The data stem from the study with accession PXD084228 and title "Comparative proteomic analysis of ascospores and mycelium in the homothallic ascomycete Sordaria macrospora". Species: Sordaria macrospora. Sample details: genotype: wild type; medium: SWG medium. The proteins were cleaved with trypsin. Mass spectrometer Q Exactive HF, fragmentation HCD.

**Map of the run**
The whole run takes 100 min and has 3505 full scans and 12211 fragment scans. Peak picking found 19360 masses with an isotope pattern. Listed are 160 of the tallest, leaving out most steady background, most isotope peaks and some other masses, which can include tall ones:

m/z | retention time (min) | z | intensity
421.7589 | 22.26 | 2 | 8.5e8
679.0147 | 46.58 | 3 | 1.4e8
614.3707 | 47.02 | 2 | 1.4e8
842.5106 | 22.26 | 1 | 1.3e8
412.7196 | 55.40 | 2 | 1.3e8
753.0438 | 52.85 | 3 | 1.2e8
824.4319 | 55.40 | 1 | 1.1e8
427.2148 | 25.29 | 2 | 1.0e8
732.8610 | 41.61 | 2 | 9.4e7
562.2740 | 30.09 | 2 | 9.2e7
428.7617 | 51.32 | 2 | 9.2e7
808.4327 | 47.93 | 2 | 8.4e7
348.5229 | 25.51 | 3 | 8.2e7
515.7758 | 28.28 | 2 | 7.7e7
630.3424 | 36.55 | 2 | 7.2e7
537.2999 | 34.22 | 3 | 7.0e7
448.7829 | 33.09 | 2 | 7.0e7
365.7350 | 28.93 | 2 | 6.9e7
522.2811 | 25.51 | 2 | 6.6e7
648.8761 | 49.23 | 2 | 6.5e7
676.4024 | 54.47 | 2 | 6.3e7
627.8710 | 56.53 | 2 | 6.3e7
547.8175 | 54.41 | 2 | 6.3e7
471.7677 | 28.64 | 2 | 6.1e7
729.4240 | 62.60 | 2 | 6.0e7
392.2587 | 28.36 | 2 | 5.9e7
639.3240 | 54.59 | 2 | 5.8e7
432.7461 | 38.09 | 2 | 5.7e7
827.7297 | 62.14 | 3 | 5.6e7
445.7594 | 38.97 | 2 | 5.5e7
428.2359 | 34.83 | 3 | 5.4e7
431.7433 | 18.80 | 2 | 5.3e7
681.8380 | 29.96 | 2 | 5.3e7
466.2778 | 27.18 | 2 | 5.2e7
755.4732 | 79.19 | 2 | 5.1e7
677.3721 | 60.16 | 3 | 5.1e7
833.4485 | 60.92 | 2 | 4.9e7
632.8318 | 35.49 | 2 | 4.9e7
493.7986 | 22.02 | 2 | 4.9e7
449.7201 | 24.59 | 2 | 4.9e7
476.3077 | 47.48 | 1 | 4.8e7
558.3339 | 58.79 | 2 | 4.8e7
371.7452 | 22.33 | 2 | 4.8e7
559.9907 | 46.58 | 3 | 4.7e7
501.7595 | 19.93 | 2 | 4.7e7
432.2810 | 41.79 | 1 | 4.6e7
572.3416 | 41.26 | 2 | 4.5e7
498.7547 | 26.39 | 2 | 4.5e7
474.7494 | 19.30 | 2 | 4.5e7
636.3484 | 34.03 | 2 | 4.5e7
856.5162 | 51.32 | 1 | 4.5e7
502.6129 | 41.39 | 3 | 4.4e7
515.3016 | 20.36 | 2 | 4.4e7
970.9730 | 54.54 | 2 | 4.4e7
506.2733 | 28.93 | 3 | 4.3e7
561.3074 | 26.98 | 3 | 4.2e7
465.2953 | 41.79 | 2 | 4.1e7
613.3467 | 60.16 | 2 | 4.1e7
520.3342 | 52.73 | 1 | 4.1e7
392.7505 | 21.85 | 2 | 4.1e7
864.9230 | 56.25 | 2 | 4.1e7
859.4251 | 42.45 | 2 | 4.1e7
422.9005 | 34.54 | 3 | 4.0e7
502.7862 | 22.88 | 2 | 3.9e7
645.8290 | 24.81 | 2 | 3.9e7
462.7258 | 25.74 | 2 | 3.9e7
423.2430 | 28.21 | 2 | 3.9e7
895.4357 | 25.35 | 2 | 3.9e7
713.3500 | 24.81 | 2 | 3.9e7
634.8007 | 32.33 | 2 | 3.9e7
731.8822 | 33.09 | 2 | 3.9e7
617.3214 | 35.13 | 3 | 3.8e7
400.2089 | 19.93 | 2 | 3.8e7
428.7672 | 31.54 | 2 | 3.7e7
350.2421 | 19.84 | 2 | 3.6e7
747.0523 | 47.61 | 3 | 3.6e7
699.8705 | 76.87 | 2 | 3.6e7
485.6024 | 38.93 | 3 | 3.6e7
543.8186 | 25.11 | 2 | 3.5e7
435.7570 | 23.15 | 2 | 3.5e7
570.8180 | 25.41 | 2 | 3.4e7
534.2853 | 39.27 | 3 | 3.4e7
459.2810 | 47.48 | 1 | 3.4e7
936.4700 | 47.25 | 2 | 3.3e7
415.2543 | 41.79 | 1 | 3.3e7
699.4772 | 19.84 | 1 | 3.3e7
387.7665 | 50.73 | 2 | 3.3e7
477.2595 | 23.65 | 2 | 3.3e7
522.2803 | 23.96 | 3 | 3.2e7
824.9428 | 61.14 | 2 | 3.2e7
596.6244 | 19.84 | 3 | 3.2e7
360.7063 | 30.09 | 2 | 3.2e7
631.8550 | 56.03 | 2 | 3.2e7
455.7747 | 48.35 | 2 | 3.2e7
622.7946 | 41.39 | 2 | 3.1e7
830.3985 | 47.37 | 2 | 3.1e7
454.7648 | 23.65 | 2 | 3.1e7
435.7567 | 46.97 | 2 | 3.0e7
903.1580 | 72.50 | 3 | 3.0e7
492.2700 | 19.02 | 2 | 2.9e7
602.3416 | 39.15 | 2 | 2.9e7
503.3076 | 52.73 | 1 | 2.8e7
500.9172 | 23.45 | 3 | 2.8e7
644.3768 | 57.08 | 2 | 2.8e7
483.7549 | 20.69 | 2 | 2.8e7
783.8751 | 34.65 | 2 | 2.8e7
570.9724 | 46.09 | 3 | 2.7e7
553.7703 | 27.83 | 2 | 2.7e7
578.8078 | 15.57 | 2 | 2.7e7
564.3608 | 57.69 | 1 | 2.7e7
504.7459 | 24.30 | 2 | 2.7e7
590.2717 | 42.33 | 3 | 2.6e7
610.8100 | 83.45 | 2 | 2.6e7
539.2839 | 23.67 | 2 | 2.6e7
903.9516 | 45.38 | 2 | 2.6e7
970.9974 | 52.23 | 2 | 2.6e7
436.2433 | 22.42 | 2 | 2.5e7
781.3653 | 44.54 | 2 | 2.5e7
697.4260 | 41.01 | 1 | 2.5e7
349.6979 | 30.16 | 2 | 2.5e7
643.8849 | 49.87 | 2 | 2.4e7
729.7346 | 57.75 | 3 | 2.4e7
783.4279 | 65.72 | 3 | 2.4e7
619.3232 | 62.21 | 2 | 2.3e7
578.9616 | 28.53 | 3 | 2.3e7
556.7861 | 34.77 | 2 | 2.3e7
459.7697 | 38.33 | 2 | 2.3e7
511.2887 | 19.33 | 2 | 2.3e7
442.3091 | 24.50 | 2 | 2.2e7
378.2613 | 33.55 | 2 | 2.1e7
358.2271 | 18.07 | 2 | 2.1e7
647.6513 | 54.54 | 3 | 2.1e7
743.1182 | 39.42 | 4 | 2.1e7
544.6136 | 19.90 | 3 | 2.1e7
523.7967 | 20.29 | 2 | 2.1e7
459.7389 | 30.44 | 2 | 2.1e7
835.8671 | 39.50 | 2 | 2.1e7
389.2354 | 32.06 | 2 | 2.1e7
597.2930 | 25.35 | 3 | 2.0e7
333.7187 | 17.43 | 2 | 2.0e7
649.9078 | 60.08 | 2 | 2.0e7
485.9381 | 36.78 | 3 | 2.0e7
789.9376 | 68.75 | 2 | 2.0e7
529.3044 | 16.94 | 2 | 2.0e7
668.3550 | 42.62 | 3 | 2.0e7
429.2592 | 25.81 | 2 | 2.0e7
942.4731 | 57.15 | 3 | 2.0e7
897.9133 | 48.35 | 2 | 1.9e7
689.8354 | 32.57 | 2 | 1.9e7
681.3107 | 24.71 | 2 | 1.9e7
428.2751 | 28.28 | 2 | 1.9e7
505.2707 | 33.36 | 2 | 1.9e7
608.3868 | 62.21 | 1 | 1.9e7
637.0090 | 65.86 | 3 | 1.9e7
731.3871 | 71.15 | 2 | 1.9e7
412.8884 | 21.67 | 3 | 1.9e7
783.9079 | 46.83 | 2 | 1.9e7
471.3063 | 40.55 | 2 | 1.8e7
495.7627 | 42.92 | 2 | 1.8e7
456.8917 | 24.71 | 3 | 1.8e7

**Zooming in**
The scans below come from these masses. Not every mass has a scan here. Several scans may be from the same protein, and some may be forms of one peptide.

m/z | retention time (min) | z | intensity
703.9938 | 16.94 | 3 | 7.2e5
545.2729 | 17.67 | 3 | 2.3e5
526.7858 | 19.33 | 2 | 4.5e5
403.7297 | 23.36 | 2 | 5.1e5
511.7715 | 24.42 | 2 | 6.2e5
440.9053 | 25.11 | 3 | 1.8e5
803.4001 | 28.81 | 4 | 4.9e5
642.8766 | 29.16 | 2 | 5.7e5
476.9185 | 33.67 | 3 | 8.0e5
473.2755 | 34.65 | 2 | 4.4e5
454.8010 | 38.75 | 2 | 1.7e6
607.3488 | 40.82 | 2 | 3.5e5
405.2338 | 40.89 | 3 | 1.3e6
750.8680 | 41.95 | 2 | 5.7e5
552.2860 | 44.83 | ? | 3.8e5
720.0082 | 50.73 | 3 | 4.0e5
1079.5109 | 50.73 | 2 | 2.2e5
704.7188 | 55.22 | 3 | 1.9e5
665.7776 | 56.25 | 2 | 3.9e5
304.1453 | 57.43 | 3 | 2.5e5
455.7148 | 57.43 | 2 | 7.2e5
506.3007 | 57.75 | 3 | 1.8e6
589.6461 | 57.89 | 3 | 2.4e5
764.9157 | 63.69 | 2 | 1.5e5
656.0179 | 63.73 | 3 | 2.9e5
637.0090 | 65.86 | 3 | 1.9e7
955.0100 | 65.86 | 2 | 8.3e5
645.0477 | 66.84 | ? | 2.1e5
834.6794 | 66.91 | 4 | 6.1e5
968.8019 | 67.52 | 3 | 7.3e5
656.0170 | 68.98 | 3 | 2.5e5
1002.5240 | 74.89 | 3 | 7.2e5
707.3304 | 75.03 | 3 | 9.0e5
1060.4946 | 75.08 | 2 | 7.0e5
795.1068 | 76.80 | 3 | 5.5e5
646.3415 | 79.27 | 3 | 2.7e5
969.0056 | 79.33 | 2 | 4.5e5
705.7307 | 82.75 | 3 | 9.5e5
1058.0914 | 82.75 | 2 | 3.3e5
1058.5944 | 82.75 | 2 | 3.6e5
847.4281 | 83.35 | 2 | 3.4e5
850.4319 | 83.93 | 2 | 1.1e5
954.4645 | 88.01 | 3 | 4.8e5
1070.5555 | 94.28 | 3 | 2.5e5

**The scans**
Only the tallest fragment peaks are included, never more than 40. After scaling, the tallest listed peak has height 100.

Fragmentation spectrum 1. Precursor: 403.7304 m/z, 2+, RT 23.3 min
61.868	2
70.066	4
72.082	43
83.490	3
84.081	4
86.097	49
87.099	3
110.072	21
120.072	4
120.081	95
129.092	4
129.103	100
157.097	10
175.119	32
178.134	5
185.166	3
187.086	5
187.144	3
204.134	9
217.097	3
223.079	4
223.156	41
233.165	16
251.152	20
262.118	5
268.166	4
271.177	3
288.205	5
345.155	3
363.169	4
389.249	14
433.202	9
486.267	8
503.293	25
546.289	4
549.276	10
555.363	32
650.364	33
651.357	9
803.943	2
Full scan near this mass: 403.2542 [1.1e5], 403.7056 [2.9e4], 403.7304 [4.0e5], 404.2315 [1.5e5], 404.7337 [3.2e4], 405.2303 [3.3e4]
Fragment annotation:
175.119,y1 +R
288.205,y2 +I
389.249,y3 +T
503.293,y4 +N
650.364,y5 +F
157.097,b2 +GV
271.177,y2-NH3
486.267,y4-NH3
129.103,a2
262.118,int FN
345.155,int FNT-H2O
363.169,int FNT
72.082,immonium V
86.097,immonium L/I
120.081,immonium F
87.099,immonium L/I+i
Peptide call: GVFNTIR, secure

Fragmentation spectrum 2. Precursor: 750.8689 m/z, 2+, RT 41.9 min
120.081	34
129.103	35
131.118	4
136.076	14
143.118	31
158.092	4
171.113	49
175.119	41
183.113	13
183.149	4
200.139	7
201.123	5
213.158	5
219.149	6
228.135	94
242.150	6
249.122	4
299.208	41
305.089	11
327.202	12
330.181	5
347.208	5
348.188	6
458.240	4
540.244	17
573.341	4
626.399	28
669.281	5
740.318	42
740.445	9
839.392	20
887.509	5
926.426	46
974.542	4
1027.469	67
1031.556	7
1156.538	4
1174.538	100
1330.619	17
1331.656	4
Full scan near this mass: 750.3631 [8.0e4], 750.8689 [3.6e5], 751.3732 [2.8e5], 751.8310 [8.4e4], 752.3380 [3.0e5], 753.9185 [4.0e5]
Fragment annotation:
175.119,y1 +R
540.244,y4 +SYD
669.281,y5 +E
740.318,y6 +A
839.392,y7 +V
926.426,y8 +S
1027.469,y9 +T
1174.538,y10 +F
1330.619,y12 +GV
171.113,b2 +VA
228.135,b3 +G
327.202,b4 +V
158.092,y1-NH3
1156.538,y10-H2O
143.118,a2
200.139,a3
299.208,a4
249.122,int FT
120.081,immonium F
136.076,immonium Y
Peptide call: VAGVFTSVAESYDR, secure

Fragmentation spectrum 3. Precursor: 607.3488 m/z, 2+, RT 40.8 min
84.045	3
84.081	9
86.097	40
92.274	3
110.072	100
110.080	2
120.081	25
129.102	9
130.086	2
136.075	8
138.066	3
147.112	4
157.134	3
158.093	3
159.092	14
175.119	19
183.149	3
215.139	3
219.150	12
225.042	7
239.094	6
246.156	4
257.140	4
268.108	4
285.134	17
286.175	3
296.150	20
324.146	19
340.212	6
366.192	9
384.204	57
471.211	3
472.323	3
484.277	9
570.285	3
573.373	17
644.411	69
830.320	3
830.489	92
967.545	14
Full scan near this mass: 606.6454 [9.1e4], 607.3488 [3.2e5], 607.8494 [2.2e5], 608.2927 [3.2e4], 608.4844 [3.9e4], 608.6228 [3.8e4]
Fragment annotation:
175.119,y1 +R
246.156,y2 +A
472.323,y4 +II
573.373,y5 +T
644.411,y6 +A
830.489,y7 +W
967.545,y8 +H
484.277,y8(2+)
384.204,b3 +VFH
570.285,b4 +W
158.093,y1-NH3
366.192,b3-H2O
219.150,a2
215.139,int TI
257.140,int FH-CO
285.134,int FH
286.175,int ATI
296.150,int HW-CO
324.146,int HW
471.211,int FHW
86.097,immonium L/I
110.072,immonium H
120.081,immonium F
159.092,immonium W
Peptide call: VFHWATIIAR, secure

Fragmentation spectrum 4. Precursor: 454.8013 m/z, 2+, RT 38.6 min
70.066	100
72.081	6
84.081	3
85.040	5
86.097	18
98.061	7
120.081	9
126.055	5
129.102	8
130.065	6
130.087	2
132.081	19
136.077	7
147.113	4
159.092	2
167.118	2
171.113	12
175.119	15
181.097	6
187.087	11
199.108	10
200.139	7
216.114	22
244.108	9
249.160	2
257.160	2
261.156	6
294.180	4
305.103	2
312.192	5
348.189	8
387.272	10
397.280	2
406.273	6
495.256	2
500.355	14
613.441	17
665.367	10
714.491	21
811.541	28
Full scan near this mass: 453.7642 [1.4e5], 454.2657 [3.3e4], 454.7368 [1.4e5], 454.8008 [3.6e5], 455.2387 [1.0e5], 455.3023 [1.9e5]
Fragment annotation:
175.119,y1 +R
387.272,y3 +LV
500.355,y4 +I
613.441,y5 +L
714.491,y6 +T
811.541,y7 +P
406.273,y7(2+)
257.160,y2-NH3
167.118,a2
171.113,int PT-CO
181.097,int PT-H2O
199.108,int PT
294.180,int PTL-H2O
312.192,int PTL
70.066,immonium P
72.081,immonium V
86.097,immonium L/I
Peptide call: PPTLILVR, secure

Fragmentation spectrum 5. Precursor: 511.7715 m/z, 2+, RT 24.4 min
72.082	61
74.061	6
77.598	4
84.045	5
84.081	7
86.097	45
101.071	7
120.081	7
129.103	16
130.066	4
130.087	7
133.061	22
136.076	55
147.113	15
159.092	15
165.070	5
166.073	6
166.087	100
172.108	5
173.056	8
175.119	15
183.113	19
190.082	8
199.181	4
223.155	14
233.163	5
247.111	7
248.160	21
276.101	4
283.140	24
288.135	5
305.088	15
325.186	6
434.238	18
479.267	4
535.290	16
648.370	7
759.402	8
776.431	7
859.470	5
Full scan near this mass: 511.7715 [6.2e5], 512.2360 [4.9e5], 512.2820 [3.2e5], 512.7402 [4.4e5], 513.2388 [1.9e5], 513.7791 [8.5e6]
Fragment annotation:
147.113,y1 +K
248.160,y2 +T
434.238,y3 +W
535.290,y4 +T
648.370,y5 +L
776.431,y6 +Q
247.111,b2 +VM(ox)
129.103,y1-H2O
130.087,y1-NH3
759.402,y6-NH3
859.470,y7-CH4SO
183.113,b2-CH4SO
72.082,immonium V
74.061,immonium T
84.045,immonium Q-NH3
84.081,immonium K-NH3
86.097,immonium L/I
101.071,immonium Q
159.092,immonium W
Peptide call: VM(ox)QLTWTK, secure

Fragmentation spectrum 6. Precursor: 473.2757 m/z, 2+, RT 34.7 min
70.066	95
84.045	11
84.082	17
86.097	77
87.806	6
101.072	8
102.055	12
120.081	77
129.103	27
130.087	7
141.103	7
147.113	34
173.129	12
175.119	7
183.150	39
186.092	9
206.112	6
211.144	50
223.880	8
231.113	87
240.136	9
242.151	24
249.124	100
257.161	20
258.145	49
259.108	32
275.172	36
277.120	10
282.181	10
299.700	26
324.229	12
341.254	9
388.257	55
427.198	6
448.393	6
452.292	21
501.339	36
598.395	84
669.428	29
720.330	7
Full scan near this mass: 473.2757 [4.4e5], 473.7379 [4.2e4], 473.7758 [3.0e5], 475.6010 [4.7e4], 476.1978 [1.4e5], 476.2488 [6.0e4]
Fragment annotation:
147.113,y1 +K
275.172,y2 +Q
388.257,y3 +L
501.339,y4 +L
598.395,y5 +P
299.700,y5(2+)
669.428,y6 +A
277.120,b2 +EF
129.103,y1-H2O
130.087,y1-NH3
257.161,y2-H2O
258.145,y2-NH3
259.108,b2-H2O
427.198,b4-H2O
102.055,a1
249.124,a2
183.150,int PL-CO
211.144,int PL
242.151,int LQ
282.181,int APL
324.229,int PLL
70.066,immonium P
84.045,immonium E-H2O
84.082,immonium K-NH3
86.097,immonium L/I
101.072,immonium Q
120.081,immonium F
Peptide call: EFAPLLQK, secure

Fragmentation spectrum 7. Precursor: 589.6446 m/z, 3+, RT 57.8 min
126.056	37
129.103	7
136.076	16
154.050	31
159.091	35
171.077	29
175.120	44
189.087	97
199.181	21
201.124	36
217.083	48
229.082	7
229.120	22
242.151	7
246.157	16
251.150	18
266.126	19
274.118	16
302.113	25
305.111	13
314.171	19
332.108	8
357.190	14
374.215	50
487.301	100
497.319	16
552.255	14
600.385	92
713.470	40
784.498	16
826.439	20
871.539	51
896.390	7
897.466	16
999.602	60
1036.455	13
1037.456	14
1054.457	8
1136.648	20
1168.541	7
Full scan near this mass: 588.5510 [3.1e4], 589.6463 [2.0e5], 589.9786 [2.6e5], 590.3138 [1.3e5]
Fragment annotation:
175.120,y1 +R
246.157,y2 +A
374.215,y3 +Q
487.301,y4 +L
600.385,y5 +L
713.470,y6 +L
784.498,y7 +A
871.539,y8 +S
999.602,y9 +Q
1136.648,y10 +H
217.083,b2 +SE
332.108,b3 +D
896.390,b7
1054.457,b9 +SA
357.190,y3-NH3
1036.455,b9-H2O
189.087,a2
242.151,int LQ
251.150,int LH
266.126,int HQ
274.118,int DW-CO
302.113,int DW
552.255,int DWLH
159.091,immonium W
1037.456,b9-H2O+i
Peptide call: SEDWLHQSALLLQAR, secure

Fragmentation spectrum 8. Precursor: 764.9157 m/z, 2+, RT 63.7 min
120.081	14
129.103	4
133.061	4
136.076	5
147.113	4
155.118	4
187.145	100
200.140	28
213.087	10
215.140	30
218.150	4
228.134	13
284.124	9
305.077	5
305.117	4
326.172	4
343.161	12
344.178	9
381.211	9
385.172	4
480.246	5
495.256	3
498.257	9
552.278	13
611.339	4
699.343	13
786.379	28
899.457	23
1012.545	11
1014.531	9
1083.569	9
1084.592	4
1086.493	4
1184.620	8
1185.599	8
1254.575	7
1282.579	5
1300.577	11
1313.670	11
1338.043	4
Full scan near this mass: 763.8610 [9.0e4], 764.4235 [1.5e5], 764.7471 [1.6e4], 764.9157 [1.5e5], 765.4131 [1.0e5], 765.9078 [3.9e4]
Fragment annotation:
147.113,y1 +K
218.150,y2 +A
381.211,y3 +Y
495.256,y4 +N
552.278,y5 +G
699.343,y6 +F
786.379,y7 +S
899.457,y8 +L
1012.545,y9 +L
1083.569,y10 +A
1184.620,y11 +T
1313.670,y12 +E
215.140,b2 +TI
344.178,b3 +E
129.103,y1-H2O
200.140,y2-H2O
385.172,y7-NH3(2+)
326.172,b3-H2O
498.257,b5-H2O
611.339,b6-H2O
187.145,a2
120.081,immonium F
136.076,immonium Y
Peptide call: TIETALLSFGNYAK as its M+1 isotope, secure

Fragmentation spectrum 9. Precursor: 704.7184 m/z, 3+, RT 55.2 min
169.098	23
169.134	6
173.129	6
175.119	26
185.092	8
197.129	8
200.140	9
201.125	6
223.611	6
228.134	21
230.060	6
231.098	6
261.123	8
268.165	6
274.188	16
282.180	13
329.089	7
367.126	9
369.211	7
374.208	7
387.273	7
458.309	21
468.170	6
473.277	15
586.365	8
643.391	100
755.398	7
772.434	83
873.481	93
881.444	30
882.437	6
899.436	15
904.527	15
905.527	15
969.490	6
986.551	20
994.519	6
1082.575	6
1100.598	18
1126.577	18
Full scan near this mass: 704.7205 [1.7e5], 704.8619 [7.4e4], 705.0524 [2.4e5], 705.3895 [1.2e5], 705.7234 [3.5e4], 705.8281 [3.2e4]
Fragment annotation:
175.119,y1 +R
274.188,y2 +V
387.273,y3 +I
458.309,y4 +A
586.365,y5 +Q
643.391,y6 +G
772.434,y7 +E
873.481,y8 +T
986.551,y9 +L
1100.598,y10 +N
197.129,b2 +VP
268.165,b3 +A
755.398,b8
899.436,b10 +GS
1126.577,b12 +LN
881.444,b10-H2O
994.519,b11-H2O
169.134,a2
169.098,int PA
173.129,int LS-CO
200.140,int LN-CO
201.125,int LS
228.134,int LN
231.098,int TE
282.180,int PAL
369.211,int PALS
Peptide call: VPALSTADGSLNLTEGQAIVR, secure

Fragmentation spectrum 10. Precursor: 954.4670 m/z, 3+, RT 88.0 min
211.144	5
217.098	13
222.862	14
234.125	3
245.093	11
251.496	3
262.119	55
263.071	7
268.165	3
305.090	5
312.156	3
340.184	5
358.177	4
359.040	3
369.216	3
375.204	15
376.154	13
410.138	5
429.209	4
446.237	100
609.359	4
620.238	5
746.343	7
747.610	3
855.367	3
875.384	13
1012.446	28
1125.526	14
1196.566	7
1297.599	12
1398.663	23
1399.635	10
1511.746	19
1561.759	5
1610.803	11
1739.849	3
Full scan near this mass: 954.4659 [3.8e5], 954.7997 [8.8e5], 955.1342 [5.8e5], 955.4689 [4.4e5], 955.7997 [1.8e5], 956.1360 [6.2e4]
Fragment annotation:
446.237,y4
746.343,y7 +AND
875.384,y8 +E
1012.446,y9 +H
1125.526,y10 +L
1196.566,y11 +A
1297.599,y12 +T
1398.663,y13 +T
1511.746,y14 +L
1610.803,y15 +V
1739.849,y16 +E
262.119,b2 +FN
375.204,b3 +L
855.367,b7
429.209,y4-NH3
245.093,b2-NH3
358.177,b3-NH3
620.238,b5-NH3
234.125,a2
211.144,int PL
263.071,int M(ox)D
268.165,int GPL
340.184,int PLE
376.154,int LM(ox)D
410.138,int M(ox)DF
Peptide call: FNLM(ox)DFAGPLEVLTTALHEANDPSSR, secure

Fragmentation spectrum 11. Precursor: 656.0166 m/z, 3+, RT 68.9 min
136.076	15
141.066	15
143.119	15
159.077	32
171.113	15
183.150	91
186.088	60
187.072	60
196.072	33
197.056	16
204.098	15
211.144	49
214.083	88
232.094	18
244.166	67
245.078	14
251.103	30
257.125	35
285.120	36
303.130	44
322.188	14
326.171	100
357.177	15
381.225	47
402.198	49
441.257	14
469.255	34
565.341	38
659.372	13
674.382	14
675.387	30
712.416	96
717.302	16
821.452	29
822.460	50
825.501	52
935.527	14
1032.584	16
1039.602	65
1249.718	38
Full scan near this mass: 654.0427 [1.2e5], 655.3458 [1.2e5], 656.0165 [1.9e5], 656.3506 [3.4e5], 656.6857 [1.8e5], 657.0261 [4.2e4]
Fragment annotation:
244.166,y2 +PK
381.225,y3 +H
565.341,y5 +AL
712.416,y6 +F
825.501,y7 +L
1039.602,y9 +DV
1249.718,y11 +PI
232.094,b2 +(cam)-SS
303.130,b3 +A
402.198,b4 +V
717.302,b7 +ADE
214.083,b2-H2O
285.120,b3-H2O
204.098,a2
141.066,int SA-H2O
143.119,int AV-CO
159.077,int SA
171.113,int AV
183.150,int PI-CO
187.072,int AD
211.144,int PI
245.078,int DE
322.188,int ALH
326.171,int PID
357.177,int AVAD
469.255,int FALH
Peptide call: (cam)-SSAVADEPIDVLFALHPK, favoured

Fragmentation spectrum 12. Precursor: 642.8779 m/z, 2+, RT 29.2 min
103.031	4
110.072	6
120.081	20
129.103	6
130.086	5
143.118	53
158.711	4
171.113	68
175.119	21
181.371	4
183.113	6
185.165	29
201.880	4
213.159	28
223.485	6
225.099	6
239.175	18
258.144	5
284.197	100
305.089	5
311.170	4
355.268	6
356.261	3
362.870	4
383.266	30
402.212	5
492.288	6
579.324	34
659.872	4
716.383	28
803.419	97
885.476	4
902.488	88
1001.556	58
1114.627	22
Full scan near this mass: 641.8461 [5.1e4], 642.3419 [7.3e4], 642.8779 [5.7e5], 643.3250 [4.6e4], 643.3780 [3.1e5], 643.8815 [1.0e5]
Fragment annotation:
175.119,y1 +R
492.288,y4 +GFL
579.324,y5 +S
716.383,y6 +H
803.419,y7 +S
402.212,y7(2+)
902.488,y8 +V
1001.556,y9 +V
1114.627,y10 +I
171.113,b2 +AV
284.197,b3 +I
383.266,b4 +V
143.118,a2
355.268,a4
185.165,int VI-CO
213.159,int VI
225.099,int SH
110.072,immonium H
120.081,immonium F
Peptide call: AVIVVSHSGFLR, secure

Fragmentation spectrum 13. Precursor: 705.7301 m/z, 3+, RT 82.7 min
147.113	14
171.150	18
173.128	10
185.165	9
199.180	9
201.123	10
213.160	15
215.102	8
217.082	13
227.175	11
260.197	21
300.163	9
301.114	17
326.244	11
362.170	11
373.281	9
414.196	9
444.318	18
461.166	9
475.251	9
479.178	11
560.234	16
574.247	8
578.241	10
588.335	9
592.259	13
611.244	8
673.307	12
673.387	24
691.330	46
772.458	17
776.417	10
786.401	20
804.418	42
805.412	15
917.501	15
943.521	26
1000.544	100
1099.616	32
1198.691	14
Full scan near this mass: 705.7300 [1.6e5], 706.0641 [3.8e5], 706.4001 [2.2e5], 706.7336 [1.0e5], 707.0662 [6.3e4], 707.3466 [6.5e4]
Fragment annotation:
147.113,y1 +K
260.197,y2 +L
373.281,y3 +I
444.318,y4 +A
673.387,y6 +ND
772.458,y7 +V
943.521,y9 +GN
1000.544,y10 +G
1099.616,y11 +V
1198.691,y12 +V
201.123,b2 +LS
592.259,b5 +EFD
691.330,b6 +V
804.418,b7 +L
917.501,b8 +I
574.247,b5-H2O
786.401,b7-H2O
173.128,a2
776.417,a7
185.165,int VL-CO
199.180,int LI-CO
213.160,int VL
215.102,int DV
217.082,int SE
227.175,int LI
301.114,int NDA
326.244,int VLI
362.170,int FDV
414.196,int NDAI
479.178,int SEFD
Peptide call: LSEFDVLIVVGGNVNDAILK, secure

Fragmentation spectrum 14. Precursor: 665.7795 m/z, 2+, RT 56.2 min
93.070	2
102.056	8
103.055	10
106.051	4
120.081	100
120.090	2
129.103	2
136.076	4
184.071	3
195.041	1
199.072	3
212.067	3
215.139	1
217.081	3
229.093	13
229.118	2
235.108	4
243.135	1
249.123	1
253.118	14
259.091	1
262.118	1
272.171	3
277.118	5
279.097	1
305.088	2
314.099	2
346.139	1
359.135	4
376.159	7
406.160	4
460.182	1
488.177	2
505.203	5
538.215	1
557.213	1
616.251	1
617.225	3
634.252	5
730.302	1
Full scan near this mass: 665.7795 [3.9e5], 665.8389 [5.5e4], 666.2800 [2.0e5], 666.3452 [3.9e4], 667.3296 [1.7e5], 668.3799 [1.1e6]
Fragment annotation:
106.051,y1 +S
253.118,y2 +F
229.093,b2 +NN
376.159,b3 +F
505.203,b4 +E
634.252,b5 +E
235.108,y2-H2O
212.067,b2-NH3
359.135,b3-NH3
488.177,b4-NH3
617.225,b5-NH3
730.302,b6-NH3
199.072,int SE-H2O
215.139,int EL-CO
217.081,int SE
229.118,int LD
243.135,int EL
249.123,int FE-CO
259.091,int EE
262.118,int NF
277.118,int FE
406.160,int FEE
102.056,immonium E
120.081,immonium F
Peptide call: NNFEELDSEFS, secure

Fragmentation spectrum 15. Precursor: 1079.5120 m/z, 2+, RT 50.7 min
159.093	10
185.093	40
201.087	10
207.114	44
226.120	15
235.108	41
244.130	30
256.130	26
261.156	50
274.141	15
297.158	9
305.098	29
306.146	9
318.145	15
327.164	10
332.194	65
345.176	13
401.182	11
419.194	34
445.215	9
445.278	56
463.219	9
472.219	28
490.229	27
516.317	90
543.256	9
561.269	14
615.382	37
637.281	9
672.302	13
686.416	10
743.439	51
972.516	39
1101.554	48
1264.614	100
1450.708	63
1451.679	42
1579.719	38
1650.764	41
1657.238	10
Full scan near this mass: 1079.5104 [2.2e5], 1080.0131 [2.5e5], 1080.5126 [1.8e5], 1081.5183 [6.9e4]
Fragment annotation:
261.156,y2 +NK
332.194,y3 +A
445.278,y4 +L
516.317,y5 +A
615.382,y6 +V
686.416,y7 +A
743.439,y8 +G
972.516,y10 +ND
1101.554,y11 +E
1264.614,y12 +Y
1450.708,y13 +W
1579.719,y14 +E
1650.764,y15 +A
235.108,b2 +AY
244.130,y2-NH3
318.145,b3-H2O
419.194,b4-H2O
490.229,b5-H2O
561.269,b6-H2O
207.114,a2
201.087,int AE
256.130,int TTA-H2O
274.141,int TTA
345.176,int TTAA
159.093,immonium W
Peptide call: AYTTAAEWYENDGAVALANK, secure

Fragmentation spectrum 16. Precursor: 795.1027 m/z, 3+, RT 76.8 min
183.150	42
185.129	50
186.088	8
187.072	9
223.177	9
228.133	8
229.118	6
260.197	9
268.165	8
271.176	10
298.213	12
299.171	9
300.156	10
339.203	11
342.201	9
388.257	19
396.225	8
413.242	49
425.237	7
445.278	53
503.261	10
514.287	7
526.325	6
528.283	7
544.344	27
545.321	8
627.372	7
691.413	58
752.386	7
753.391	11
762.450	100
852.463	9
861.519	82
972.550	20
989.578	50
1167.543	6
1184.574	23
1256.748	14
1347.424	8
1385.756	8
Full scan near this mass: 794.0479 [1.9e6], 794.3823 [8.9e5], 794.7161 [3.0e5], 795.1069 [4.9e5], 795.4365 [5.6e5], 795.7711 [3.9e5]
Fragment annotation:
260.197,y2 +LK
388.257,y4 +GA
445.278,y5 +G
544.344,y6 +V
691.413,y7 +F
762.450,y8 +A
861.519,y9 +V
989.578,y10 +Q
1256.748,y13 +GPI
185.129,b2 +AL
298.213,b3 +I
413.242,b4 +D
526.325,b5 +I
627.372,b6 +T
1184.574,b11
972.550,y10-NH3
1167.543,b11-NH3
186.088,int GGA
187.072,int EG
228.133,int QV
229.118,int ID
268.165,int GPI
299.171,int QVA
339.203,int PIQ
342.201,int LID
396.225,int GPIQ
Peptide call: ALIDITNQEEGPIQVAFVGGALK, secure

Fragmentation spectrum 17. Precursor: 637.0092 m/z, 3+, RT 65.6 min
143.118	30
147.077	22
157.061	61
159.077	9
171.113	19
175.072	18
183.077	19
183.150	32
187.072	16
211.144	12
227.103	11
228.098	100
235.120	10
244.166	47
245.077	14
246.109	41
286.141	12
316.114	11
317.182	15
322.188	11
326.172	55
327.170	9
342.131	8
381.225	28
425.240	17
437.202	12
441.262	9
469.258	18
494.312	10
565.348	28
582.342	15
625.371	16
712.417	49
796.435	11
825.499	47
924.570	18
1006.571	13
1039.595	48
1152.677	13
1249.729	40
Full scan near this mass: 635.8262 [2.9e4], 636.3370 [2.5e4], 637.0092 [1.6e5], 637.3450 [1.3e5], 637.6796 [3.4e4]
Fragment annotation:
244.166,y2 +PK
381.225,y3 +H
494.312,y4 +L
565.348,y5 +A
712.417,y6 +F
825.499,y7 +L
924.570,y8 +V
1039.595,y9 +D
1152.677,y10 +I
1249.729,y11 +P
625.371,y11(2+)
175.072,b2 +SS
246.109,b3 +A
157.061,b2-H2O
228.098,b3-H2O
327.170,b4-H2O
147.077,a2
143.118,int AV-CO
159.077,int SA
171.113,int AV
183.150,int PI-CO
187.072,int AD
211.144,int PI
227.103,int EP
235.120,int HP
245.077,int DE
286.141,int VAD
316.114,int ADE
322.188,int ALH
326.172,int PID
342.131,int DEP
425.240,int PIDV
469.258,int FALH
Peptide call: SSAVADEPIDVLFALHPK, secure

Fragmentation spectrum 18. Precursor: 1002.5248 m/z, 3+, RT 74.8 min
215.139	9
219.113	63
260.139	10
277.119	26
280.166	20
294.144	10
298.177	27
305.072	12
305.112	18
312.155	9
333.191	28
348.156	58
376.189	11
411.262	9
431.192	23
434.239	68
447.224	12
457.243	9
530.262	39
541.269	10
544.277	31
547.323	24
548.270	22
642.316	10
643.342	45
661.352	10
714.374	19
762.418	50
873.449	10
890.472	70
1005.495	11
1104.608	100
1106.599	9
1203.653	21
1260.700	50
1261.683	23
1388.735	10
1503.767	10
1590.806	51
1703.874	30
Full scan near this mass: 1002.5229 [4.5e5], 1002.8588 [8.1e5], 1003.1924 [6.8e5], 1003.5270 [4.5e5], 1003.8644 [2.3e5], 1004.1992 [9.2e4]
Fragment annotation:
333.191,y2 +WK
434.239,y3 +T
547.323,y4 +I
762.418,y6 +SQ
890.472,y7 +Q
1104.608,y9 +TI
1203.653,y10 +V
1260.700,y11 +G
1388.735,y12 +Q
1503.767,y13 +D
1590.806,y14 +S
1703.874,y15 +L
219.113,b2 +AF
348.156,b3 +E
447.224,b4 +V
548.270,b5 +T
661.352,b6 +I
1005.495,b10
873.449,y7-NH3
530.262,b5-H2O
643.342,b6-H2O
714.374,b7-H2O
215.139,int TI
277.119,int FE
280.166,int PTV-H2O
298.177,int PTV
376.189,int FEV
411.262,int PTVL
457.243,int IQSQ
Peptide call: AFEVTIASGEPTVLSDQGVTIQSQITWK, secure

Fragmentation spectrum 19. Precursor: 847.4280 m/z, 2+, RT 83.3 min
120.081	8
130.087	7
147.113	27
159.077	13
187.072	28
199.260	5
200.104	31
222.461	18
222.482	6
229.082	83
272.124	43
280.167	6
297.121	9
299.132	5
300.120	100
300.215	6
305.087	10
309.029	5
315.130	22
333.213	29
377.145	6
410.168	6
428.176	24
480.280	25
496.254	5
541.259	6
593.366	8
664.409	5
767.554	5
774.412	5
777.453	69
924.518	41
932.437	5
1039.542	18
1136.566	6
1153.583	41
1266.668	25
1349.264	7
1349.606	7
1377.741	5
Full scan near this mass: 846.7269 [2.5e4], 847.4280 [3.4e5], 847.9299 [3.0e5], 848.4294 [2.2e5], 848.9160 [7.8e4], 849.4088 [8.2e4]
Fragment annotation:
147.113,y1 +K
333.213,y3 +SV
480.280,y4 +F
593.366,y5 +L
777.453,y7 +PS
924.518,y8 +F
1039.542,y9 +D
1153.583,y10 +N
1266.668,y11 +L
229.082,b2 +(ac)-AD
300.120,b3 +A
428.176,b4 +Q
541.259,b5 +L
130.087,y1-NH3
1136.566,y10-NH3
410.168,b4-H2O
272.124,a3
159.077,int DA-CO
187.072,int DA
200.104,int AQ
315.130,int DAQ
377.145,int NDF
120.081,immonium F
Peptide call: (ac)-ADAQLNDFPSLFSVK, secure

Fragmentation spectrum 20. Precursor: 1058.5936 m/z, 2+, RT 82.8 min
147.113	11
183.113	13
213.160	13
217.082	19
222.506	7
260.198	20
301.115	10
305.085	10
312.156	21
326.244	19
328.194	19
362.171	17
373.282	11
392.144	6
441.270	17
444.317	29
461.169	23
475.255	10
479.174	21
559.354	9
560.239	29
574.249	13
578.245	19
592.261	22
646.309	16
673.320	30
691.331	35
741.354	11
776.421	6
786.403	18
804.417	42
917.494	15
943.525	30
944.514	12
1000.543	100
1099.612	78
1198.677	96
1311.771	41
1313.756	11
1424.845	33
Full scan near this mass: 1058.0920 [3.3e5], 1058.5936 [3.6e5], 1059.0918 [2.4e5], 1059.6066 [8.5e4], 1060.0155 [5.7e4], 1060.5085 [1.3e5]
Fragment annotation:
147.113,y1 +K
260.198,y2 +L
373.282,y3 +I
444.317,y4 +A
559.354,y5 +D
943.525,y9
1000.543,y10 +G
1099.612,y11 +V
1198.677,y12 +V
1311.771,y13 +I
1424.845,y14 +L
592.261,b5
691.331,b6 +V
804.417,b7 +L
917.494,b8 +I
183.113,b2-H2O
312.156,b3-H2O
574.249,b5-H2O
673.320,b6-H2O
786.403,b7-H2O
776.421,a7
213.160,int VL
217.082,int SE
301.115,int NDA
326.244,int VLI
362.171,int FDV
392.144,int EFD
441.270,int DVLI
475.255,int FDVL
Peptide call: LSEFDVLIVVGGNVNDAILK as its M+1 isotope, secure

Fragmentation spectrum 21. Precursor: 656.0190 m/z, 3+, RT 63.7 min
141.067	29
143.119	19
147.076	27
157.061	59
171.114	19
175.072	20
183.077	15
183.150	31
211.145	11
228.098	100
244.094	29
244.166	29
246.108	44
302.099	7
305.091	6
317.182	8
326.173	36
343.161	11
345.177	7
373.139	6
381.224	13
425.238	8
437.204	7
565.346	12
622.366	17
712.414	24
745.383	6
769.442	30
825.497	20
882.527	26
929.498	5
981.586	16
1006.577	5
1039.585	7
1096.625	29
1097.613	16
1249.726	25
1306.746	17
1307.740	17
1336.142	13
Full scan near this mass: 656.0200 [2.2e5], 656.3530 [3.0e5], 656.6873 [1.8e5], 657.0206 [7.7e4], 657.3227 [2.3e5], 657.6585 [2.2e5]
Fragment annotation:
244.166,y2 +PK
381.224,y3 +H
565.346,y5 +AL
712.414,y6 +F
825.497,y7 +L
1096.625,y9 +D(cam)V
1306.746,y11 +PI
175.072,b2 +SS
246.108,b3 +A
345.177,b4 +V
157.061,b2-H2O
228.098,b3-H2O
147.076,a2
317.182,a4
143.119,int AV-CO
171.114,int AV
183.150,int PI-CO
211.145,int PI
1307.740,y11+i
Peptide call: SSAVADEPID(cam)VLFALHPK, outside chance / SSAVAD(cam)EPIDVLFALHPK, outside chance / SSAVADE(cam)PIDVLFALHPK, outside chance

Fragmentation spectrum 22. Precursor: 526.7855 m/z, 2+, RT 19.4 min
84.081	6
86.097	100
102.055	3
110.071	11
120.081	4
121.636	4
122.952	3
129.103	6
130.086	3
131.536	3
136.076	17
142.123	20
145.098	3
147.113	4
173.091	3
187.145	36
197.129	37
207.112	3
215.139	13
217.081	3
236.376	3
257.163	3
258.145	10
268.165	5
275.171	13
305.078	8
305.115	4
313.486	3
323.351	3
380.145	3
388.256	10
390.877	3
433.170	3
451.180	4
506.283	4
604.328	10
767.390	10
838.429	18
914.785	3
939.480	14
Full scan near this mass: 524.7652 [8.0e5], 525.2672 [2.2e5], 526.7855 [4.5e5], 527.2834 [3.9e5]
Fragment annotation:
147.113,y1 +K
275.171,y2 +Q
388.256,y3 +I
604.328,y5 +SE
767.390,y6 +Y
838.429,y7 +A
939.480,y8 +T
215.139,b2 +IT
129.103,y1-H2O
130.086,y1-NH3
257.163,y2-H2O
258.145,y2-NH3
197.129,b2-H2O
268.165,b3-H2O
187.145,a2
145.098,int TA-CO
173.091,int TA
217.081,int SE
380.145,int YSE
451.180,int AYSE
84.081,immonium K-NH3
86.097,immonium L/I
102.055,immonium E
136.076,immonium Y
Peptide call: ITAYSEIQK, secure

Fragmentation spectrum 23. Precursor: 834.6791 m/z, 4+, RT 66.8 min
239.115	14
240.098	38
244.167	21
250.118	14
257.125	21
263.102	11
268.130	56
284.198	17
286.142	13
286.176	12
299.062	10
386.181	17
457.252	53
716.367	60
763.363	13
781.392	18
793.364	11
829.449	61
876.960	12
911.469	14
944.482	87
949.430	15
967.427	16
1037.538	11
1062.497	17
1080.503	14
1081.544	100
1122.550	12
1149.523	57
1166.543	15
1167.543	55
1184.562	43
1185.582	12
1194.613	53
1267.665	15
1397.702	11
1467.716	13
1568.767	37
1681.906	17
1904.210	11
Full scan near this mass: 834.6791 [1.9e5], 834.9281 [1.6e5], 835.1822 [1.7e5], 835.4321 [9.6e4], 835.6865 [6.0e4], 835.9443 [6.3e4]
Fragment annotation:
457.252,y4
716.367,y7 +GTT
829.449,y8 +I
944.482,y9 +D
1081.544,y10 +H
1194.613,y11 +L
1467.716,y13 +C(cam)L
1568.767,y14 +T
876.960,y16(2+) +AL
257.125,b2 +QQ
1184.562,b11
239.115,b2-H2O
240.098,b2-NH3
386.181,b3-H2O
793.364,b7-NH3
967.427,b9-NH3
1080.503,b10-NH3
1166.543,b11-H2O
1167.543,b11-NH3
268.130,int PST-H2O
286.142,int PST
286.176,int TLA
Peptide call: QQFPTHASSLSPSTLALTC(cam)LLHDIGTTPANR as its M+1 isotope, probable

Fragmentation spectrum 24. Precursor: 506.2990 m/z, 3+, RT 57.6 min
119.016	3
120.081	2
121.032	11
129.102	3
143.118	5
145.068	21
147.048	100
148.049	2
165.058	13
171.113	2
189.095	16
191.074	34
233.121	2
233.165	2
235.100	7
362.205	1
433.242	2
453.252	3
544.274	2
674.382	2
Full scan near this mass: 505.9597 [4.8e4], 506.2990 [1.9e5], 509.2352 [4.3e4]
Fragment annotation:
362.205,y4
433.242,y5 +A
674.382,y7 +LQ
171.113,b2 +GL
129.102,y1-H2O
544.274,y6-NH3
143.118,a2
Peptide call: GLGLSAASALLQAGASK as its M+2 isotope, probable

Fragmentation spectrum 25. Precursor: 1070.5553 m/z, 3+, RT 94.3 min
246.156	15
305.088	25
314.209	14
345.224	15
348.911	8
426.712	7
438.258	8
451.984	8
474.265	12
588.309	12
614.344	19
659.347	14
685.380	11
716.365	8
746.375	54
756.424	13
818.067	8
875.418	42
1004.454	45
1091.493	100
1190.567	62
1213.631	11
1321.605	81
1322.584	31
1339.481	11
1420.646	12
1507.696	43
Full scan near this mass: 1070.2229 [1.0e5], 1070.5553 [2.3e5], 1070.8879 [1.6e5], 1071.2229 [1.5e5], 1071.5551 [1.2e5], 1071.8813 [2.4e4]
Fragment annotation:
246.156,y2 +AR
345.224,y3 +V
474.265,y4 +E
588.309,y5 +N
659.347,y6 +A
746.375,y7 +S
875.418,y8 +E
1004.454,y9 +E
1091.493,y10 +S
1190.567,y11 +V
1321.605,y12 +M
1420.646,y13 +V
1507.696,y14 +S
314.209,b3 +VIT
614.344,b7
685.380,b8 +A
756.424,b9 +A
1213.631,b14
Peptide call: VITSGGVAAGLDATLYLVSVMVSEESANEVAR as its M+1 isotope, secure

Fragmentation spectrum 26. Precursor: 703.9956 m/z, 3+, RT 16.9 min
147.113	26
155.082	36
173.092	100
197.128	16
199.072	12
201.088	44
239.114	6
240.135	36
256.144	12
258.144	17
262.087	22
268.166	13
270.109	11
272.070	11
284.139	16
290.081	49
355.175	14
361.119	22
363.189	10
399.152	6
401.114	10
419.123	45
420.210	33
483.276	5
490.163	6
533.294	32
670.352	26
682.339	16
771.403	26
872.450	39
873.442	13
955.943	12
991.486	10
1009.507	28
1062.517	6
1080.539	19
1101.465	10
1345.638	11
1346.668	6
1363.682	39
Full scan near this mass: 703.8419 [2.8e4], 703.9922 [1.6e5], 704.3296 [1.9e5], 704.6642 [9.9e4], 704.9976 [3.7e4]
Fragment annotation:
147.113,y1 +K
363.189,y3 +SE
420.210,y4 +G
533.294,y5 +L
670.352,y6 +H
771.403,y7 +T
872.450,y8 +T
1009.507,y9 +H
1080.539,y10 +A
1363.682,y12 +PW
682.339,y12(2+)
201.088,b2 +AE
361.119,b3 +C(cam)
490.163,b4 +E
1101.465,b9
258.144,y2-H2O
1346.668,y12-NH3
173.092,a2
239.114,int HT
256.144,int PW-CO
262.087,int EC(cam)-CO
272.070,int EC(cam)-H2O
284.139,int PW
290.081,int EC(cam)
355.175,int PWA
401.114,int EC(cam)E-H2O
419.123,int EC(cam)E
483.276,int KPWA
Peptide call: AEC(cam)EEKPWAHTTHLGSEK, secure

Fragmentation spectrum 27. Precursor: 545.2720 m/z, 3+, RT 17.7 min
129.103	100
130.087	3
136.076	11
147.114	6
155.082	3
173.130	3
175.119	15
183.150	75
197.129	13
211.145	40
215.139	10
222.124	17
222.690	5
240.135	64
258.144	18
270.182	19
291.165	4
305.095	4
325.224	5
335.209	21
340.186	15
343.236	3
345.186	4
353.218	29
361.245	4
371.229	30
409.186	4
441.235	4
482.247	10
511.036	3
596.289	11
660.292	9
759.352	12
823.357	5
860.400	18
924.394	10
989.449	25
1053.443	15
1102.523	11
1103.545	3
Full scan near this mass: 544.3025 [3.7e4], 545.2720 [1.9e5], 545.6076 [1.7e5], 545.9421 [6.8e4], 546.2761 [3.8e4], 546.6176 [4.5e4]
Fragment annotation:
175.119,y1 +R
409.186,y3 +SM(ox)
660.292,y5 +NH
823.357,y6 +Y
924.394,y7 +T
1053.443,y8 +E
258.144,b2 +EK
371.229,b3 +L
345.186,y3-CH4SO
482.247,y4-CH4SO
596.289,y5-CH4SO
759.352,y6-CH4SO
860.400,y7-CH4SO
989.449,y8-CH4SO
1102.523,y9-CH4SO
240.135,b2-H2O
353.218,b3-H2O
343.236,a3
340.186,int PIE
441.235,int PIET
136.076,immonium Y
Peptide call: EKLPIETYNHSM(ox)R, secure

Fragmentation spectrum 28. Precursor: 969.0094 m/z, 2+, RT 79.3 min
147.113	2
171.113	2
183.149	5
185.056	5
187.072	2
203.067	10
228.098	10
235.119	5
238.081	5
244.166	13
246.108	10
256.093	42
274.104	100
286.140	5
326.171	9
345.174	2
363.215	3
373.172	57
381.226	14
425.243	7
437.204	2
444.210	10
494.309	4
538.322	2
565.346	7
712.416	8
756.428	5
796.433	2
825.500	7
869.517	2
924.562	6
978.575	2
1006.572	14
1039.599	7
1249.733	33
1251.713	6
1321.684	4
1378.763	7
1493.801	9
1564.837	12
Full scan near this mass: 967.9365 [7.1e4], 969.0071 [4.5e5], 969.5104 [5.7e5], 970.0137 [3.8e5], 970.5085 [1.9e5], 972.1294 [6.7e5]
Compared with scan 17, this peptide measures about 28.00 Da heavier. Recurring here: scan 17's y3, y4, y5, y6, y7, y8, y9 and y11. Moved by the same mass: scan 17's b2 to 203.067, b3 to 274.104.
Fragment annotation:
147.113,y1 +K
244.166,y2 +P
381.226,y3 +H
494.309,y4 +L
565.346,y5 +A
712.416,y6 +F
825.500,y7 +L
924.562,y8 +V
1039.599,y9 +D
1249.733,y11 +PI
1378.763,y12 +E
1493.801,y13 +D
1564.837,y14 +A
203.067,b2 +(fo)-SS
274.104,b3 +A
373.172,b4 +V
444.210,b5 +A
363.215,y3-H2O
185.056,b2-H2O
256.093,b3-H2O
246.108,a3
171.113,int AV
187.072,int AD
235.119,int HP
286.140,int VAD
326.171,int PID
425.243,int PIDV
538.322,int PIDVL
Peptide call: (fo)-SSAVADEPIDVLFALHPK, probable

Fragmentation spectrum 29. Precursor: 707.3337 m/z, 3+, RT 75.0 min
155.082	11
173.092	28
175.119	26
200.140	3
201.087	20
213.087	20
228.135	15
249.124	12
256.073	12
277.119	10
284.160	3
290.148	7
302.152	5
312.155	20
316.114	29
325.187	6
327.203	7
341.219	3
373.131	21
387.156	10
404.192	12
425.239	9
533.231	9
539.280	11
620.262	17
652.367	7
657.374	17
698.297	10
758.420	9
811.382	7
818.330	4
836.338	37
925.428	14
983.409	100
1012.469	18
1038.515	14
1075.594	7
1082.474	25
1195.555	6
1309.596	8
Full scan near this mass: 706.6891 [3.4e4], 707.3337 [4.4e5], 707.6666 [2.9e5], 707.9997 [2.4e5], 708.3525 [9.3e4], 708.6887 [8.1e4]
Fragment annotation:
175.119,y1 +R
290.148,y2 +D
404.192,y3 +N
533.231,y4 +E
620.262,y5 +S
836.338,y7 +ES
983.409,y8 +F
1082.474,y9 +V
1195.555,y10 +L
1309.596,y11 +N
201.087,b2 +AE
316.114,b3 +D
387.156,b4 +A
698.297,b7 +PDV
811.382,b8 +L
925.428,b9 +N
1038.515,b10 +L
818.330,y7-H2O
173.092,a2
200.140,int LN-CO
213.087,int PD
228.135,int LN
249.124,int FE-CO
277.119,int FE
312.155,int PDV
327.203,int VLN
341.219,int LNL
425.239,int PDVL
539.280,int PDVLN
652.367,int PDVLNL
Peptide call: AEDAPDVLNLVFESSENDR, secure

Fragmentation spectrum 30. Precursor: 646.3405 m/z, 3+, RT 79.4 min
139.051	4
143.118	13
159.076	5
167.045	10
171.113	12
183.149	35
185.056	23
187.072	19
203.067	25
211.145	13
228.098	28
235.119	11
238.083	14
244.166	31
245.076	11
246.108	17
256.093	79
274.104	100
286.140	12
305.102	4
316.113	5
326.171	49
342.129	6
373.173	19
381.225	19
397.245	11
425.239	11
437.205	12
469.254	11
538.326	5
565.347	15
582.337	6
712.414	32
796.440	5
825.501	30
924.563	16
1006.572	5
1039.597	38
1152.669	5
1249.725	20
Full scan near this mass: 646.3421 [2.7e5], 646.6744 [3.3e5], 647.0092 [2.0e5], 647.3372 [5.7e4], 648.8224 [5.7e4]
The same neutral mass as scan 28, at another charge and at about the same time. Shared peaks include that scan's y2, y3, y5, y6, y7, y8, y9 and y11.
Fragment annotation:
244.166,y2 +PK
381.225,y3 +H
565.347,y5 +AL
712.414,y6 +F
825.501,y7 +L
924.563,y8 +V
1039.597,y9 +D
1152.669,y10 +I
1249.725,y11 +P
203.067,b2 +(fo)-SS
274.104,b3 +A
373.173,b4 +V
185.056,b2-H2O
256.093,b3-H2O
246.108,a3
143.118,int AV-CO
159.076,int SA
171.113,int AV
183.149,int PI-CO
187.072,int AD
211.145,int PI
235.119,int HP
245.076,int DE
286.140,int VAD
316.113,int ADE
326.171,int PID
342.129,int DEP
425.239,int PIDV
469.254,int FALH
538.326,int PIDVL
Peptide call: (fo)-SSAVADEPIDVLFALHPK, probable

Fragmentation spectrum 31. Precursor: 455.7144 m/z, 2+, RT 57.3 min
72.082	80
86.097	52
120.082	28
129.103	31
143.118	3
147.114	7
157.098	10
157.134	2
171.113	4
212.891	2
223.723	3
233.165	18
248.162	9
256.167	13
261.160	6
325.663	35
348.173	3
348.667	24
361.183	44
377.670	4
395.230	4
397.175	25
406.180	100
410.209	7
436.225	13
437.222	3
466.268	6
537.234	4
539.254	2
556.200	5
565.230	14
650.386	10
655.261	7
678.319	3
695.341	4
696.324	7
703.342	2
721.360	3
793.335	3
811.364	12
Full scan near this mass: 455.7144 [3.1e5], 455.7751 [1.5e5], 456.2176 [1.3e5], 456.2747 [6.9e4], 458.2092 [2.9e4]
Fragment annotation:
556.200,y5
655.261,y6 +V
157.098,b2 +GV
256.167,b3 +V
565.230,b6 +VD(ca)G
678.319,b7 +L
793.335,b8 +D
129.103,a2
537.234,a6
72.082,immonium V
86.097,immonium L/I
Peptide call: GVVVDGLDV + a calcium ion in place of two protons (+37.947 Da) (site open), favoured

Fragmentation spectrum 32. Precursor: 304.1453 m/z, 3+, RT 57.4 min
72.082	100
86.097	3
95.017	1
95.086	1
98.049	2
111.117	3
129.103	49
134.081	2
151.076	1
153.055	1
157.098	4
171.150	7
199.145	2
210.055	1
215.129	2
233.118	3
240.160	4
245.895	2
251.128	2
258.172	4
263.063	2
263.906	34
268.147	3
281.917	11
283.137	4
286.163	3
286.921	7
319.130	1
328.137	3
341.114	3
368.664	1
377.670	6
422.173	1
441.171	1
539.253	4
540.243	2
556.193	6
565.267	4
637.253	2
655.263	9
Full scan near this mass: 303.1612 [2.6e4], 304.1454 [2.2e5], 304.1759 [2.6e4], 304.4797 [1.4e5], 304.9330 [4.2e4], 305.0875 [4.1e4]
Fragment annotation:
233.118,y2 +DV
556.193,y5 +D(ca)GL
655.263,y6 +V
157.098,b2 +GV
637.253,y6-H2O
129.103,a2
171.150,int VV-CO
199.145,int VV
72.082,immonium V
86.097,immonium L/I
Peptide call: GVVVDGLDV + a calcium ion in place of two protons (+37.947 Da) (site open), outside chance

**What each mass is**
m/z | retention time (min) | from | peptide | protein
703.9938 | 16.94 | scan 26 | AEC(cam)EEKPWAHTTHLGSEK | HD domain-containing protein (A0A8S8ZQP1)
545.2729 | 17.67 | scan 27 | EKLPIETYNHSM(ox)R | HD domain-containing protein (A0A8S8ZQP1)
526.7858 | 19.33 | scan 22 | ITAYSEIQK | DJ-1/PfpI domain-containing protein (A0A8S8ZPG9)
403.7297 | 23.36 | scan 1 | GVFNTIR | NADPH-dependent beta-ketoacyl reductase (RhlG) (A0A8S8ZGK9)
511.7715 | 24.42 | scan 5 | VM(ox)QLTWTK | DJ-1/PfpI domain-containing protein (A0A8S8ZPG9)
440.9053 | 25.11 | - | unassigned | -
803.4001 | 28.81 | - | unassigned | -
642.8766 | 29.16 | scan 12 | AVIVVSHSGFLR | Phosphoglycerate mutase family protein (A0A8S8ZLF3)
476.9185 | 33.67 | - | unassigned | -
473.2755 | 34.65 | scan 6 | EFAPLLQK | NADPH-dependent beta-ketoacyl reductase (RhlG) (A0A8S8ZGK9)
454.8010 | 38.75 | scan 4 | PPTLILVR | Phosphoglycerate mutase family protein (A0A8S8ZLF3)
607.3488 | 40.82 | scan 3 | VFHWATIIAR | HD domain-containing protein (A0A8S8ZQP1)
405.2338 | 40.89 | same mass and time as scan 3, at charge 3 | VFHWATIIAR | HD domain-containing protein (A0A8S8ZQP1)
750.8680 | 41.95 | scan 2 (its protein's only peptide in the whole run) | VAGVFTSVAESYDR | COQ5 (rests on one peptide)
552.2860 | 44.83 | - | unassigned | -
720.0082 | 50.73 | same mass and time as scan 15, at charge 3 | AYTTAAEWYENDGAVALANK | Vesicular-fusion protein SEC17 (A0A8S8ZJ07)
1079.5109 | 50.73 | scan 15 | AYTTAAEWYENDGAVALANK | Vesicular-fusion protein SEC17 (A0A8S8ZJ07)
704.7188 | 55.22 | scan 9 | VPALSTADGSLNLTEGQAIVR | Glutathione S-transferase (A0A8S8ZD03)
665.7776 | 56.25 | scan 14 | NNFEELDSEFS | Vesicular-fusion protein SEC17 (A0A8S8ZJ07)
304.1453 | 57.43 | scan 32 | GVVVDGLDV plus a calcium ion in place of two protons (+37.947 Da), site not determined (only a guess) | DJ-1/PfpI domain-containing protein (A0A8S8ZPG9), if the peptide is right
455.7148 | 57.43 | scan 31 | GVVVDGLDV with a calcium ion in place of two protons (+37.947 Da); the site is not settled (uncertain) | DJ-1/PfpI domain-containing protein (A0A8S8ZPG9), if the peptide is right
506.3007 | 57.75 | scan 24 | GLGLSAASALLQAGASK as its M+2 isotope | NADPH-dependent beta-ketoacyl reductase (RhlG) (A0A8S8ZGK9)
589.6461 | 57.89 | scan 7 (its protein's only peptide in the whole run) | SEDWLHQSALLLQAR | SRP9 domain-containing protein (A0A8S8ZYP5) (rests on one peptide)
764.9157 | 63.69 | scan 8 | TIETALLSFGNYAK as its M+1 isotope | Phosphoglycerate mutase family protein (A0A8S8ZLF3)
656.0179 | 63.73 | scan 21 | SSAVADEPID(cam)VLFALHPK (only a guess) | DJ-1/PfpI domain-containing protein (A0A8S8ZPG9), if the peptide is right
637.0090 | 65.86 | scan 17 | SSAVADEPIDVLFALHPK | DJ-1/PfpI domain-containing protein (A0A8S8ZPG9)
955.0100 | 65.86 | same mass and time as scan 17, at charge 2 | SSAVADEPIDVLFALHPK | DJ-1/PfpI domain-containing protein (A0A8S8ZPG9)
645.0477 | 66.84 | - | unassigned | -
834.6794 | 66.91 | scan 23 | QQFPTHASSLSPSTLALTC(cam)LLHDIGTTPANR as its M+1 isotope | HD domain-containing protein (A0A8S8ZQP1)
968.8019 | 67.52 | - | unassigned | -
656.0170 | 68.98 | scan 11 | (cam)-SSAVADEPIDVLFALHPK (uncertain) | DJ-1/PfpI domain-containing protein (A0A8S8ZPG9), if the peptide is right
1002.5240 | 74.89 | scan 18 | AFEVTIASGEPTVLSDQGVTIQSQITWK | DJ-1/PfpI domain-containing protein (A0A8S8ZPG9)
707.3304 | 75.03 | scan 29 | AEDAPDVLNLVFESSENDR | DNA sliding clamp PCNA (A0A8S8ZZH9)
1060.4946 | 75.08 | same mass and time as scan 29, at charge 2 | AEDAPDVLNLVFESSENDR | DNA sliding clamp PCNA (A0A8S8ZZH9)
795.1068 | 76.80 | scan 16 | ALIDITNQEEGPIQVAFVGGALK | Translocon-associated protein subunit alpha (A0A8S8ZYU1)
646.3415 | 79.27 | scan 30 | (fo)-SSAVADEPIDVLFALHPK | DJ-1/PfpI domain-containing protein (A0A8S8ZPG9)
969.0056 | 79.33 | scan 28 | (fo)-SSAVADEPIDVLFALHPK | DJ-1/PfpI domain-containing protein (A0A8S8ZPG9)
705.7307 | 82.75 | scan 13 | LSEFDVLIVVGGNVNDAILK | DJ-1/PfpI domain-containing protein (A0A8S8ZPG9)
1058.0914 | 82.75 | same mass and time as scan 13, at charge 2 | LSEFDVLIVVGGNVNDAILK | DJ-1/PfpI domain-containing protein (A0A8S8ZPG9)
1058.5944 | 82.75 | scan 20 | LSEFDVLIVVGGNVNDAILK as its M+1 isotope | DJ-1/PfpI domain-containing protein (A0A8S8ZPG9)
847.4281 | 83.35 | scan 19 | (ac)-ADAQLNDFPSLFSVK | NADPH-dependent beta-ketoacyl reductase (RhlG) (A0A8S8ZGK9)
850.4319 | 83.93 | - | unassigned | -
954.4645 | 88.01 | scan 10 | FNLM(ox)DFAGPLEVLTTALHEANDPSSR | DJ-1/PfpI domain-containing protein (A0A8S8ZPG9)
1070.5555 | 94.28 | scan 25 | VITSGGVAAGLDATLYLVSVMVSEESANEVAR as its M+1 isotope | DJ-1/PfpI domain-containing protein (A0A8S8ZPG9)

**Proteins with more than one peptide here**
- Scans 1, 6, 19 and 24: 4 peptides of NADPH-dependent beta-ketoacyl reductase (RhlG) (SMACR_02554, A0A8S8ZGK9). These scans cover residues 2-16, 28-44 and 134-148 of its 287 residues.
- Scans 3, 23, 26 and 27: 4 peptides of HD domain-containing protein (SMACR_01140, A0A8S8ZQP1). These scans cover residues 59-112 and 211-228 of its 247 residues.
- Scans 4, 8 and 12: 3 peptides of Phosphoglycerate mutase family protein (SMACR_08675, A0A8S8ZLF3). These scans cover residues 2-9, 51-64 and 153-164 of its 232 residues.
- Scans 5, 10, 13, 17, 18, 20, 22, 25, 28 and 30: 7 peptides of DJ-1/PfpI domain-containing protein (SMACR_00892, A0A8S8ZPG9). These scans cover residues 5-76, 82-101, 110-118 and 242-281 of its 290 residues. Scans 11, 21, 31 and 32 may belong here too.
- Scans 14 and 15: 2 peptides of Vesicular-fusion protein SEC17 (SMACR_02395, A0A8S8ZJ07). These scans cover residues 140-159 and 282-292 of its 292 residues.